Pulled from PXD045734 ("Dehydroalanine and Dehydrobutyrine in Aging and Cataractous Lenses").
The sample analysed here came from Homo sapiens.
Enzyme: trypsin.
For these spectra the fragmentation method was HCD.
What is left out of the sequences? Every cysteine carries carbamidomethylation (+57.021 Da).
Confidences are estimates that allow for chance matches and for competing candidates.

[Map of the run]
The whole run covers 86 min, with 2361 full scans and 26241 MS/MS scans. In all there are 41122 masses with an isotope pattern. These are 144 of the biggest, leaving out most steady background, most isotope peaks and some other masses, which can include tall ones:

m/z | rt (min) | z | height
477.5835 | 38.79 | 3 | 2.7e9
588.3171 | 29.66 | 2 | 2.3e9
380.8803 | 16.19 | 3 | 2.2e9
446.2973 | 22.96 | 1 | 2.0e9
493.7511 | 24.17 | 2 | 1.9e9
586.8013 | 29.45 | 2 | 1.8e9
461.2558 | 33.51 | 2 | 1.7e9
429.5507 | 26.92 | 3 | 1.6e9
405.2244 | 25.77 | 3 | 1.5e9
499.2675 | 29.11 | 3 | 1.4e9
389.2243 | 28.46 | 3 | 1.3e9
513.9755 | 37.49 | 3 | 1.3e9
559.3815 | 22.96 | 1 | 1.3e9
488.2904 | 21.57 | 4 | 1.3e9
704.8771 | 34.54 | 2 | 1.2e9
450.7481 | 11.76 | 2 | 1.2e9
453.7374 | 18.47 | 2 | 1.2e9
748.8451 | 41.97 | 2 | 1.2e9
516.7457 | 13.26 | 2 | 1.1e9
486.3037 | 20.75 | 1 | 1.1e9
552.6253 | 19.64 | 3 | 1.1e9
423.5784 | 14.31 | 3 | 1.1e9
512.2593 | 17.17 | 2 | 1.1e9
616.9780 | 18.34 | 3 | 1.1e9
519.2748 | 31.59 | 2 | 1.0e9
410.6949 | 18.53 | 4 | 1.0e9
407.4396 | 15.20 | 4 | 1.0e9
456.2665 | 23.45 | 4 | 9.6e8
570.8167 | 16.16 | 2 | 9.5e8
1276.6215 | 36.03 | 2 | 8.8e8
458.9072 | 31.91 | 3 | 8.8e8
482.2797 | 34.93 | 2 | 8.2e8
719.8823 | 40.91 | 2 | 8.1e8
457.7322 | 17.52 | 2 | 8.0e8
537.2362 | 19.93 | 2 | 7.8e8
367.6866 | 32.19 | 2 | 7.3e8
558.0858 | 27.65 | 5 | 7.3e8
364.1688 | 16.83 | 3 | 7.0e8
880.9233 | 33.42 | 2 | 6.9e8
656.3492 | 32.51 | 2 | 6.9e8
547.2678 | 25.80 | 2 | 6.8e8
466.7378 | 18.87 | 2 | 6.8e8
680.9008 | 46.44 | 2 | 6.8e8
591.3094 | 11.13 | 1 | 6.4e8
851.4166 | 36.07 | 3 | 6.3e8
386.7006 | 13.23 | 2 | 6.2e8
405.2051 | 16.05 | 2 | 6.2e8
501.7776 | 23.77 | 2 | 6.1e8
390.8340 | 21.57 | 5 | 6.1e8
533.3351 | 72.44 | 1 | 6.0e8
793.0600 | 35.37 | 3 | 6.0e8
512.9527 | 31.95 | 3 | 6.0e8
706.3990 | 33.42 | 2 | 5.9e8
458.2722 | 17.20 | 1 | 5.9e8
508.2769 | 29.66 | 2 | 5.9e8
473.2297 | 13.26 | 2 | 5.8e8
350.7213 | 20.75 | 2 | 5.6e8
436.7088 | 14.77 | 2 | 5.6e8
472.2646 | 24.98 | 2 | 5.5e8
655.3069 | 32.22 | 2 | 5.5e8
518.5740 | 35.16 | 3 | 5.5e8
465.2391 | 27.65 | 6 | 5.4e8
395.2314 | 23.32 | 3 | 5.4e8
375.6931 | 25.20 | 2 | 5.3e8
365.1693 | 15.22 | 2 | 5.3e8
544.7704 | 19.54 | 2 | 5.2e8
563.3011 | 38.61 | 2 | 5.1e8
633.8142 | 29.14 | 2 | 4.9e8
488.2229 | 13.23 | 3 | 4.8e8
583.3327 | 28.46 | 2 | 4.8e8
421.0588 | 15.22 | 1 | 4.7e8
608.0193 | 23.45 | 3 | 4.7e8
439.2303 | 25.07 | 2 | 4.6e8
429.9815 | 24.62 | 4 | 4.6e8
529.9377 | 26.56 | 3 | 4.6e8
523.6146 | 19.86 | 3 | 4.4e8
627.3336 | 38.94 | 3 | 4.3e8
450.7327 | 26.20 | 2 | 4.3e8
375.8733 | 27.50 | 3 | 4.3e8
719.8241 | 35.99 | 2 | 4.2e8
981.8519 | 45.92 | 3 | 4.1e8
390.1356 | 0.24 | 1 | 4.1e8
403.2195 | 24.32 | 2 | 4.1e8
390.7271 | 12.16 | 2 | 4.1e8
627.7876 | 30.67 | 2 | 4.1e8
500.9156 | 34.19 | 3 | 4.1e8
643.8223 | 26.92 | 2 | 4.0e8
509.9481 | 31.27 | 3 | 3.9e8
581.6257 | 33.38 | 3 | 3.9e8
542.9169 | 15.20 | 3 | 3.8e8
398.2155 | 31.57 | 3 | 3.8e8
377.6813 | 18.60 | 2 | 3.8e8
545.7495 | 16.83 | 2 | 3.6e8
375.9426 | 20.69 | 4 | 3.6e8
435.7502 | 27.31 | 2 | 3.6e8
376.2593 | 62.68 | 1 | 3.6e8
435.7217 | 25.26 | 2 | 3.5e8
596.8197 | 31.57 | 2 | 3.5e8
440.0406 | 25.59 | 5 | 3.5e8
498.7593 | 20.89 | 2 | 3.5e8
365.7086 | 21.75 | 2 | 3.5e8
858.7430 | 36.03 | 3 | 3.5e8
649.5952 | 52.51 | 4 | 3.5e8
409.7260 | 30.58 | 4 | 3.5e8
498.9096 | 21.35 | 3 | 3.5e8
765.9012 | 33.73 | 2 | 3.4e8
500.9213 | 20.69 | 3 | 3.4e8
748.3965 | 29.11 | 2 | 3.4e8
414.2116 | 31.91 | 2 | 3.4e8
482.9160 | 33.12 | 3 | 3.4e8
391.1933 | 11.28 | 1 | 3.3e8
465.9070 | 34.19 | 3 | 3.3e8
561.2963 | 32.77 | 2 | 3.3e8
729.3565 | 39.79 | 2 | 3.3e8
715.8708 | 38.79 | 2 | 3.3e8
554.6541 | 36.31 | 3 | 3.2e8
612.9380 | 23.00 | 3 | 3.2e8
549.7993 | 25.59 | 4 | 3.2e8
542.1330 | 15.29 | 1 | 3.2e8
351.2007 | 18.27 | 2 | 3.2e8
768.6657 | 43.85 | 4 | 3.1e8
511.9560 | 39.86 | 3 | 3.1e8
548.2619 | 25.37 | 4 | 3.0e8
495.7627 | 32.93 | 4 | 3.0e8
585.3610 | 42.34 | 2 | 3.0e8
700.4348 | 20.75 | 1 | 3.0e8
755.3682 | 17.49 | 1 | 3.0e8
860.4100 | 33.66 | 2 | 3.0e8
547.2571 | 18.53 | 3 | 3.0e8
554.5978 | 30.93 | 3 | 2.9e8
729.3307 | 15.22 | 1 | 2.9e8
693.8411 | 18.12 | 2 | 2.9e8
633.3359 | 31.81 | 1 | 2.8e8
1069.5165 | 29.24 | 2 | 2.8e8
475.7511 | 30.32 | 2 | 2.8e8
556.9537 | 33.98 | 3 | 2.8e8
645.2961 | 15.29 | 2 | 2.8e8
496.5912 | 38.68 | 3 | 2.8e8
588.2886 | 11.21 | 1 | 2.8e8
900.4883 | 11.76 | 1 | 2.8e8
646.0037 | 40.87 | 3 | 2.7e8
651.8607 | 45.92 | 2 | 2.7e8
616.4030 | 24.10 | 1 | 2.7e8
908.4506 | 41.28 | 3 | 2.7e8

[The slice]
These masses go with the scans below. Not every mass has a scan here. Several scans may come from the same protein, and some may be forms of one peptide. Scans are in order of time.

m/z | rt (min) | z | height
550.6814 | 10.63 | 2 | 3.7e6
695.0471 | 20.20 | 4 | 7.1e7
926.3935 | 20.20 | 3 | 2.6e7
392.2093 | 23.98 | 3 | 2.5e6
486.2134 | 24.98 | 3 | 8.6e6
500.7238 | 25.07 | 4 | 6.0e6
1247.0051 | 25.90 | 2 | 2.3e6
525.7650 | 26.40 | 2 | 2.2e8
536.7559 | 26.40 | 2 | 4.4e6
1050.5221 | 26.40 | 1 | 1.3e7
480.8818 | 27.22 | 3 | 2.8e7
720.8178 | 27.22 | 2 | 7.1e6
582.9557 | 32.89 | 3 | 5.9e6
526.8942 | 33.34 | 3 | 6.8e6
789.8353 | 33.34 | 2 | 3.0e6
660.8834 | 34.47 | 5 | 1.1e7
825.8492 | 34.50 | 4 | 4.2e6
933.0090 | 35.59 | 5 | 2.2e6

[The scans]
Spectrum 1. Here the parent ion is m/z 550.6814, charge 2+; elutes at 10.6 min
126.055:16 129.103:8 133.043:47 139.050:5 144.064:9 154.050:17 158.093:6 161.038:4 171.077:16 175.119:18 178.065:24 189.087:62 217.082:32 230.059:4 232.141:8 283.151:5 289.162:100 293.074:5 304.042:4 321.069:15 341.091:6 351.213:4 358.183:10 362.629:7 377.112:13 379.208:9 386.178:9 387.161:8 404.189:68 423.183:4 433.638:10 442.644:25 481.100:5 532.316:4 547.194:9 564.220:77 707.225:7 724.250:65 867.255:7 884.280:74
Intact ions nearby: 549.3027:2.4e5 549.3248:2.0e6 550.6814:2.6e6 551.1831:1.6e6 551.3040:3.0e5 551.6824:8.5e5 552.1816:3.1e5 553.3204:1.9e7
Best hit: SECCCDGGR 99%
Labelled peaks:
126.055 16 none
129.103 8 none
133.043 47 immonium C(cam)
139.050 5 none
144.064 9 none
154.050 17 none
158.093 6 y1-NH3
161.038 4 none
171.077 16 none
175.119 18 y1
178.065 24 none
189.087 62 a2
217.082 32 b2
230.059 4 none
232.141 8 y2
283.151 5 none
289.162 100 y3
293.074 5 int(CC-CO)
304.042 4 none
321.069 15 int(CC)
341.091 6 none
351.213 4 none
358.183 10 none
362.629 7 y6^2+
377.112 13 b3
379.208 9 none
386.178 9 y4-H2O
387.161 8 y4-NH3
404.189 68 y4
423.183 4 none
433.638 10 y7-H2O^2+
442.644 25 y7^2+
481.100 5 int(CCC)
532.316 4 none
547.194 9 y5-NH3
564.220 77 y5
707.225 7 y6-NH3
724.250 65 y6
867.255 7 y7-NH3
884.280 74 y7

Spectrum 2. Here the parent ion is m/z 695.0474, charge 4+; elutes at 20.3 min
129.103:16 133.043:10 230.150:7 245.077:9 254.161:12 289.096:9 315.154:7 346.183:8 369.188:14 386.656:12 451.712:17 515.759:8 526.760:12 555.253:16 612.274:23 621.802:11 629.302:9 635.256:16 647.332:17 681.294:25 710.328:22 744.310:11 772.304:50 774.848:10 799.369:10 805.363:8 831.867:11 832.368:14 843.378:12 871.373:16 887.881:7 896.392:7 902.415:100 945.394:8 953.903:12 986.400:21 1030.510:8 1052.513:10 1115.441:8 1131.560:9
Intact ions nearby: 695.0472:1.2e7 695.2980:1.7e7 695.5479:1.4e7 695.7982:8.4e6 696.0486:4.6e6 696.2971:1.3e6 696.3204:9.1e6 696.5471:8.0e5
Best hit: RPDGEGCVDENECQTKPGICENGR 99%
Labelled peaks:
129.103 16 none
133.043 10 immonium C(cam)
230.150 7 int(TK)
245.077 9 int(DE)
254.161 12 b2
289.096 9 int(CQ)
315.154 7 none
346.183 8 y3
369.188 14 b3
386.656 12 b7^2+
451.712 17 y8^2+
515.759 8 y9^2+
526.760 12 none
555.253 16 b5
612.274 23 b6
621.802 11 y11-NH3^2+
629.302 9 none
635.256 16 y5
647.332 17 none
681.294 25 none
710.328 22 y12^2+
744.310 11 a7
772.304 50 b7
774.848 10 y13^2+
799.369 10 none
805.363 8 y7
831.867 11 y14^2+
832.368 14 y14^2+ 13C
843.378 12 a8
871.373 16 b8
887.881 7 y15-NH3^2+
896.392 7 y15^2+
902.415 100 y8
945.394 8 y16-NH3^2+
953.903 12 y16^2+
986.400 21 b9
1030.510 8 y9
1052.513 10 none
1115.441 8 b10
1131.560 9 y10

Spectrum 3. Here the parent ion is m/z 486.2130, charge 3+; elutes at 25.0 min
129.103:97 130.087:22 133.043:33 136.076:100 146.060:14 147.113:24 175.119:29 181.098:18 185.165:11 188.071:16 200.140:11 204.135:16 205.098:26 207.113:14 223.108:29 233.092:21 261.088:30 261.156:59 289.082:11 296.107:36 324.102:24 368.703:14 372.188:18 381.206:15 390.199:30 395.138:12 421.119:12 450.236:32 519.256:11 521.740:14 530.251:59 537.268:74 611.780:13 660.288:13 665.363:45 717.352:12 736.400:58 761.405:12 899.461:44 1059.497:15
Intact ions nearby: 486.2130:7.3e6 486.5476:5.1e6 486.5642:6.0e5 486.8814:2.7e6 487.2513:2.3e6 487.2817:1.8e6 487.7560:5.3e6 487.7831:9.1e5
Best hit: M[Oxidation]SYCYAKFEGGK 99%
Labelled peaks:
129.103 97 y1-H2O
130.087 22 y1-NH3
133.043 33 immonium C(cam)
136.076 100 immonium Y
146.060 14 none
147.113 24 y1
175.119 29 none
181.098 18 none
185.165 11 none
188.071 16 none
200.140 11 int(AK)
204.135 16 y2
205.098 26 none
207.113 14 none
223.108 29 none
233.092 21 none
261.088 30 none
261.156 59 y3
289.082 11 none
296.107 36 int(YC-CO)
324.102 24 int(YC)
368.703 14 y7^2+
372.188 18 y4-H2O
381.206 15 none
390.199 30 y4
395.138 12 int(CYA)
421.119 12 none
450.236 32 y8^2+
519.256 11 y5-H2O
521.740 14 y9-NH3^2+
530.251 59 y9^2+
537.268 74 y5
611.780 13 y10^2+
660.288 13 none
665.363 45 y6
717.352 12 none
736.400 58 y7
761.405 12 none
899.461 44 y8
1059.497 15 y9

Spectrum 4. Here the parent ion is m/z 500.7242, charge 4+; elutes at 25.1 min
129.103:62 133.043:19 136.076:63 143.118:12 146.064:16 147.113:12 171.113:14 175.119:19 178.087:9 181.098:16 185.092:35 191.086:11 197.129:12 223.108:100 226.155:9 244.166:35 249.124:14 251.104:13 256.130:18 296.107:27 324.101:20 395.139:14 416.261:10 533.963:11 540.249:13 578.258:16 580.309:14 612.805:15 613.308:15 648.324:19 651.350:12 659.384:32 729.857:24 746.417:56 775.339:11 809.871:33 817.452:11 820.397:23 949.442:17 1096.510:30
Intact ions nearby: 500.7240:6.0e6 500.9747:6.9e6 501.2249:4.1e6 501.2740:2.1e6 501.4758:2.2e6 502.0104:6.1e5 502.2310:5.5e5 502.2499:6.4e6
Best hit: MSYCYAKFEGGKCSSPK 99%
Labelled peaks:
129.103 62 y1-H2O
133.043 19 immonium C(cam)
136.076 63 immonium Y
143.118 12 none
146.064 16 none
147.113 12 y1
171.113 14 none
175.119 19 none
178.087 9 none
181.098 16 none
185.092 35 none
191.086 11 a2
197.129 12 none
223.108 100 none
226.155 9 y2-H2O
244.166 35 y2
249.124 14 none
251.104 13 none
256.130 18 none
296.107 27 none
324.101 20 none
395.139 14 int(CYA)
416.261 10 none
533.963 11 none
540.249 13 y14^3+
578.258 16 y5
580.309 14 none
612.805 15 y11^2+
613.308 15 y11^2+ 13C
648.324 19 y12^2+
651.350 12 none
659.384 32 none
729.857 24 y13^2+
746.417 56 none
775.339 11 none
809.871 33 y14^2+
817.452 11 none
820.397 23 y8
949.442 17 y9
1096.510 30 y10

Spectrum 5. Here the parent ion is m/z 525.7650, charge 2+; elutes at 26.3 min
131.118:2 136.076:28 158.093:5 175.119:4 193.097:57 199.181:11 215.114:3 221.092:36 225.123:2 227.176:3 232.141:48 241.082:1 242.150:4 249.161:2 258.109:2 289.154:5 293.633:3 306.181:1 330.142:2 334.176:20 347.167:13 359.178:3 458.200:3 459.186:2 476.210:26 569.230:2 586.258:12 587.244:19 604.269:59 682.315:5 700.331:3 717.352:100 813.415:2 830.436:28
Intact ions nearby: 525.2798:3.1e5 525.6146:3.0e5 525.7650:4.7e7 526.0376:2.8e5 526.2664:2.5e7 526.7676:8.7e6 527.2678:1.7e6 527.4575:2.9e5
Best hit: GYILQEDGR 99%
Labelled peaks:
131.118 2 none
136.076 28 immonium Y
158.093 5 y1-NH3
175.119 4 y1
193.097 57 a2
199.181 11 int(IL-CO)
215.114 3 y2-NH3
221.092 36 b2
225.123 2 none
227.176 3 int(IL)
232.141 48 y2
241.082 1 none
242.150 4 int(LQ)
249.161 2 none
258.109 2 int(QE)
289.154 5 none
293.633 3 y5-H2O^2+
306.181 1 a3
330.142 2 y3-NH3
334.176 20 b3
347.167 13 y3
359.178 3 y6^2+
458.200 3 y4-H2O
459.186 2 y4-NH3
476.210 26 y4
569.230 2 none
586.258 12 y5-H2O
587.244 19 y5-NH3
604.269 59 y5
682.315 5 none
700.331 3 y6-NH3
717.352 100 y6
813.415 2 y7-NH3
830.436 28 y7

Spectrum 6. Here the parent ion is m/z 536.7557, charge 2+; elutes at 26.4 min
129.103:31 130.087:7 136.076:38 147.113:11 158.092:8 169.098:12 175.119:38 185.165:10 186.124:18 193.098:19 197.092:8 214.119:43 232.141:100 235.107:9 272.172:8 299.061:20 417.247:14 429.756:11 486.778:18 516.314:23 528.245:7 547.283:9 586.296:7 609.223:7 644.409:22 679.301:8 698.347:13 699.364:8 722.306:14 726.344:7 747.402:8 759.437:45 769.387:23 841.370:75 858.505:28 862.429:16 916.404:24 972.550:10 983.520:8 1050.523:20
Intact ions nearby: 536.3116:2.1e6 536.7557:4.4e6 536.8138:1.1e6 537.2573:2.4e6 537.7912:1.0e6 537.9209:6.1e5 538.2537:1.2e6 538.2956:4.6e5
Best hit: not identified

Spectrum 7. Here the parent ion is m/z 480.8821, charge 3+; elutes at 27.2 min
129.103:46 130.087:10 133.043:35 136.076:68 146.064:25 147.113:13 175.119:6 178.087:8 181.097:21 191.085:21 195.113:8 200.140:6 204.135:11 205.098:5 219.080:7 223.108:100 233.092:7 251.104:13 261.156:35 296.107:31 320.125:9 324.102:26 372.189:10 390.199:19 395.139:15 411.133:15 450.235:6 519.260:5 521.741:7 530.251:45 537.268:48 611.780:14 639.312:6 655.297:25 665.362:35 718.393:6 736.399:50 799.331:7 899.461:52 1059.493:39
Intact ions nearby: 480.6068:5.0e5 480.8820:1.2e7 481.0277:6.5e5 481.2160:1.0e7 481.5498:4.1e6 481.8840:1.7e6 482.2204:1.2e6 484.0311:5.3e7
Against scan 3, the neutral mass is about 15.99 Da lighter. Recurring here: scan 3's y5, y6, y7, y8, y8^2+, y9, y9^2+ and y10^2+.
Best hit: MSYCYAKFEGGK 99%
Labelled peaks:
129.103 46 y1-H2O
130.087 10 y1-NH3
133.043 35 immonium C(cam)
136.076 68 immonium Y
146.064 25 none
147.113 13 y1
175.119 6 none
178.087 8 none
181.097 21 none
191.085 21 a2
195.113 8 none
200.140 6 int(AK)
204.135 11 y2
205.098 5 none
219.080 7 b2
223.108 100 int(SY-CO)
233.092 7 int(SY-H2O)
251.104 13 int(SY)
261.156 35 y3
296.107 31 int(YC-CO)
320.125 9 none
324.102 26 int(YC)
372.189 10 y4-H2O
390.199 19 y4
395.139 15 int(CYA)
411.133 15 int(SYC)
450.235 6 y8^2+
519.260 5 y5-H2O
521.741 7 y9-NH3^2+
530.251 45 y9^2+
537.268 48 y5
611.780 14 y10^2+
639.312 6 none
655.297 25 y11^2+
665.362 35 y6
718.393 6 y7-H2O
736.399 50 y7
799.331 7 none
899.461 52 y8
1059.493 39 y9

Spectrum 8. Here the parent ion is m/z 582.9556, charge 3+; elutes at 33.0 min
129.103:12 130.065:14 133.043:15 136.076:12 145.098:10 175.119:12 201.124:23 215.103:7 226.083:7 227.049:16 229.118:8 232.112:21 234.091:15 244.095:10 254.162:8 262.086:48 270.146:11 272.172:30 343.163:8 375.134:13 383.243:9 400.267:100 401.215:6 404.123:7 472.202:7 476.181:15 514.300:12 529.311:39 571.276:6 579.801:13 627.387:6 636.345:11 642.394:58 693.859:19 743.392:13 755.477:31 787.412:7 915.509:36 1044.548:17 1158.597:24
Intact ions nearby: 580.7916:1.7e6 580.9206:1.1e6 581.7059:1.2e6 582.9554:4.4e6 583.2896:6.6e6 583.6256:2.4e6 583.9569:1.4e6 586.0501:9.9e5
Best hit: TCVDINECLLEPRK 99%
Labelled peaks:
129.103 12 y1-H2O
130.065 14 none
133.043 15 immonium C(cam)
136.076 12 none
145.098 10 none
175.119 12 none
201.124 23 int(DI-CO)
215.103 7 int(VD)
226.083 7 int(NE-H2O)
227.049 16 none
229.118 8 int(DI)
232.112 21 none
234.091 15 a2
244.095 10 int(NE)
254.162 8 int(PR)
262.086 48 b2
270.146 11 none
272.172 30 none
343.163 8 int(DIN)
375.134 13 int(CVD)
383.243 9 y3-NH3
400.267 100 y3
401.215 6 none
404.123 7 int(NEC)
472.202 7 int(DINE)
476.181 15 b4
514.300 12 none
529.311 39 y4
571.276 6 none
579.801 13 y9^2+
627.387 6 none
636.345 11 y10^2+
642.394 58 y5
693.859 19 y11^2+
743.392 13 y12^2+
755.477 31 y6
787.412 7 none
915.509 36 y7
1044.548 17 y8
1158.597 24 y9

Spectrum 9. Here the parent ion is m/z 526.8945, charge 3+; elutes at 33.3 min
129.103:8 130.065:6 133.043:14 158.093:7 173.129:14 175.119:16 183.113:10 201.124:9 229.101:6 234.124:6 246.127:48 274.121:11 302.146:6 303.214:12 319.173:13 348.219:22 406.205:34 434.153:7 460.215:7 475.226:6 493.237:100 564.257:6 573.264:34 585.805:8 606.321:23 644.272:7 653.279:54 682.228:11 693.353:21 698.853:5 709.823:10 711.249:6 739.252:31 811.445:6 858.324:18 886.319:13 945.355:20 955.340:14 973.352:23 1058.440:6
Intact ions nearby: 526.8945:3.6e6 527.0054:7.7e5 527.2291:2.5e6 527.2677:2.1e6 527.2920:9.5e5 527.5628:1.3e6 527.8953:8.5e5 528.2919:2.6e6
Best hit: CLCPEGFSLSSSGR with a sodium ion in place of a proton (+21.982 Da) (unlocalised) 90%
Labelled peaks:
129.103 8 none
130.065 6 none
133.043 14 a1
158.093 7 y1-NH3
173.129 14 int(SL-CO)
175.119 16 y1
183.113 10 int(SL-H2O)
201.124 9 int(SL)
229.101 6 none
234.124 6 none
246.127 48 a2
274.121 11 b2
302.146 6 y3-NH3
303.214 12 none
319.173 13 y3
348.219 22 none
406.205 34 y4
434.153 7 b3
460.215 7 none
475.226 6 y5-H2O
493.237 100 y5
564.257 6 y11-H2O^2+
573.264 34 y11^2+
585.805 8 none
606.321 23 y6
644.272 7 y12-H2O^2+
653.279 54 y12^2+
682.228 11 b5
693.353 21 y7
698.853 5 none
709.823 10 y13^2+
711.249 6 none
739.252 31 b6
811.445 6 none
858.324 18 a7
886.319 13 b7
945.355 20 a8
955.340 14 b8-H2O
973.352 23 b8
1058.440 6 none

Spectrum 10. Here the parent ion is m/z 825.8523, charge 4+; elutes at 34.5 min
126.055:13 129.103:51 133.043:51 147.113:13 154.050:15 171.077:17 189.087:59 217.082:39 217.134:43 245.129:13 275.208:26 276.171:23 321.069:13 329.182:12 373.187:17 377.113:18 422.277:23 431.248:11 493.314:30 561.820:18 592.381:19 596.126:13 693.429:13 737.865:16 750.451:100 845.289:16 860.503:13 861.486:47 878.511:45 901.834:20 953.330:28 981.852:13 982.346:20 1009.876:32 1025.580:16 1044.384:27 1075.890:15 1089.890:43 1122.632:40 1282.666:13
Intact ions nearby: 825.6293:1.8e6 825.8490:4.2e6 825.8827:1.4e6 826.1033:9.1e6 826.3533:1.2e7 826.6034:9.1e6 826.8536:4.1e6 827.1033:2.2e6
Best hit: SECCCDGGRGWGPHCEICPFQGTVAFKK 99%
Labelled peaks:
126.055 13 none
129.103 51 y1-H2O
133.043 51 immonium C(cam)
147.113 13 y1
154.050 15 none
171.077 17 none
189.087 59 a2
217.082 39 b2
217.134 43 int(PF-CO)
245.129 13 int(PF)
275.208 26 y2
276.171 23 int(FK)
321.069 13 int(CC)
329.182 12 int(GTVA)
373.187 17 int(PFQ)
377.113 18 b3
422.277 23 y3
431.248 11 y8-NH3^2+
493.314 30 y4
561.820 18 y10^2+
592.381 19 y5
596.126 13 int(CCCD)
693.429 13 y6
737.865 16 none
750.451 100 y7
845.289 16 none
860.503 13 y8-H2O
861.486 47 y8-NH3
878.511 45 y8
901.834 20 none
953.330 28 b16^2+
981.852 13 none
982.346 20 none
1009.876 32 b17^2+
1025.580 16 y9
1044.384 27 none
1075.890 15 none
1089.890 43 b18^2+
1122.632 40 y10
1282.666 13 y11

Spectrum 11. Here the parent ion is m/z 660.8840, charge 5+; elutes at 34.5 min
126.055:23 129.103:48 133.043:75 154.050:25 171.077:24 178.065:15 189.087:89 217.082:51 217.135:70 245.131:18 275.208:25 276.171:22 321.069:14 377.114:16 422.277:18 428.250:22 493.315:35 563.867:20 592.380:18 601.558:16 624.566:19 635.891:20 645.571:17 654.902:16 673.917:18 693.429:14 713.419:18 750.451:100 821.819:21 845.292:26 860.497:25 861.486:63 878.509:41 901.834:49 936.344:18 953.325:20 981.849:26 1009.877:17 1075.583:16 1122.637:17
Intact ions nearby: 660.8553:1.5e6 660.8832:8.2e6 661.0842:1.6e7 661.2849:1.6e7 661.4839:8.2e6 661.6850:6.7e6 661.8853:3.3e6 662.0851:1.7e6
Same neutral mass as scan 10, in a different charge state and at about the same time. Recurring here: scan 10's y2, y3, y4, y5, y6, y7, y8 and y10.
Best hit: SECCCDGGRGWGPHCEICPFQGTVAFKK 90%
Labelled peaks:
126.055 23 none
129.103 48 y1-H2O
133.043 75 immonium C(cam)
154.050 25 none
171.077 24 none
178.065 15 none
189.087 89 a2
217.082 51 b2
217.135 70 int(PF-CO)
245.131 18 int(PF)
275.208 25 y2
276.171 22 int(FK)
321.069 14 int(CC)
377.114 16 b3
422.277 18 y3
428.250 22 none
493.315 35 y4
563.867 20 none
592.380 18 y5
601.558 16 none
624.566 19 none
635.891 20 b16^3+
645.571 17 none
654.902 16 none
673.917 18 none
693.429 14 y6
713.419 18 none
750.451 100 y7
821.819 21 none
845.292 26 none
860.497 25 y8-H2O
861.486 63 y8-NH3
878.509 41 y8
901.834 49 none
936.344 18 none
953.325 20 b16^2+
981.849 26 none
1009.877 17 b17^2+
1075.583 16 none
1122.637 17 y10

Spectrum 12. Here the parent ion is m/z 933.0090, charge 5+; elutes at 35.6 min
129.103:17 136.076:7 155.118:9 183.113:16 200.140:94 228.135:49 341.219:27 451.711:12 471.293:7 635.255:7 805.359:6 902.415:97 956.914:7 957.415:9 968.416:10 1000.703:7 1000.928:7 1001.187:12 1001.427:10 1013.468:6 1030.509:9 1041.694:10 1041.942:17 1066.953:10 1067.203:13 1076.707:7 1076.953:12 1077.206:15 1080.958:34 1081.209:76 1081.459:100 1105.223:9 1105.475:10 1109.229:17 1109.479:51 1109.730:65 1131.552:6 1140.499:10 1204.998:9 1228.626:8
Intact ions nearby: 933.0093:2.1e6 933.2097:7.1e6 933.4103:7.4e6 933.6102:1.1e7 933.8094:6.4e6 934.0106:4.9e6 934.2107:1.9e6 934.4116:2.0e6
Against scan 2, the neutral mass is about 1883.85 Da heavier. Recurring here: that scan's y5, y7, y8, y8^2+, y9 and y10.
Best hit: NLIGTYMCICGPGYQRRPDGEGCVDENECQTKPGICENGR 90%
Labelled peaks:
129.103 17 none
136.076 7 immonium Y
155.118 9 none
183.113 16 none
200.140 94 a2
228.135 49 b2
341.219 27 b3
451.711 12 y8^2+
471.293 7 none
635.255 7 y5
805.359 6 y7
902.415 97 y8
956.914 7 none
957.415 9 b25^3+
968.416 10 none
1000.703 7 none
1000.928 7 none
1001.187 12 none
1001.427 10 none
1013.468 6 none
1030.509 9 y9
1041.694 10 none
1041.942 17 none
1066.953 10 none
1067.203 13 none
1076.707 7 none
1076.953 12 none
1077.206 15 none
1080.958 34 none
1081.209 76 none
1081.459 100 b28^3+
1105.223 9 none
1105.475 10 none
1109.229 17 none
1109.479 51 none
1109.730 65 none
1131.552 6 y10
1140.499 10 none
1204.998 9 y21^2+
1228.626 8 none

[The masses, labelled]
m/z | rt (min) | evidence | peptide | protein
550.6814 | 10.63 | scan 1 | SECCCDGGR | FBN1 (or a close relative)
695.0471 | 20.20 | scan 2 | RPDGEGCVDENECQTKPGICENGR | FBN1
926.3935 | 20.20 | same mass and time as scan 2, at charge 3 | RPDGEGCVDENECQTKPGICENGR | FBN1
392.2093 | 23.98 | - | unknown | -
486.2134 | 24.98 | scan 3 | M[Oxidation]SYCYAKFEGGK | FBN1
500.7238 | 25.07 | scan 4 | MSYCYAKFEGGKCSSPK | FBN1
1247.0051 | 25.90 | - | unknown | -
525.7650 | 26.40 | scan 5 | GYILQEDGR | FBN1
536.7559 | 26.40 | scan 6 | unknown | -
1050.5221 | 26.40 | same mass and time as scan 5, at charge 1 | GYILQEDGR | FBN1
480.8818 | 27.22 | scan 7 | MSYCYAKFEGGK | FBN1
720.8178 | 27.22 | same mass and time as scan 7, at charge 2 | MSYCYAKFEGGK | FBN1
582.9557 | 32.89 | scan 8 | TCVDINECLLEPRK | FBN1
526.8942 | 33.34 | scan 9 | CLCPEGFSLSSSGR with a sodium ion in place of a proton (+21.982 Da) (unlocalised) | FBN1
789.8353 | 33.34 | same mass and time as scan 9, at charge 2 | CLCPEGFSLSSSGR with a sodium ion in place of a proton (+21.982 Da); the site is not settled | FBN1
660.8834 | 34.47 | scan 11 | SECCCDGGRGWGPHCEICPFQGTVAFKK | FBN1
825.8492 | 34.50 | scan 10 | SECCCDGGRGWGPHCEICPFQGTVAFKK | FBN1
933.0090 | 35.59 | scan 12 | NLIGTYMCICGPGYQRRPDGEGCVDENECQTKPGICENGR | FBN1

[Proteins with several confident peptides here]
- Scans 1, 2, 3, 4, 5, 7, 8, 9, 10, 11 and 12: 9 peptides of Fibrillin-1 (FBN1, P35555). These scans cover residues 1970-1983, 2038-2051, 2058-2074, 2267-2306, 2361-2388 and 2473-2481 of its 2871 residues. 1 of the peptides could also come from a close relative.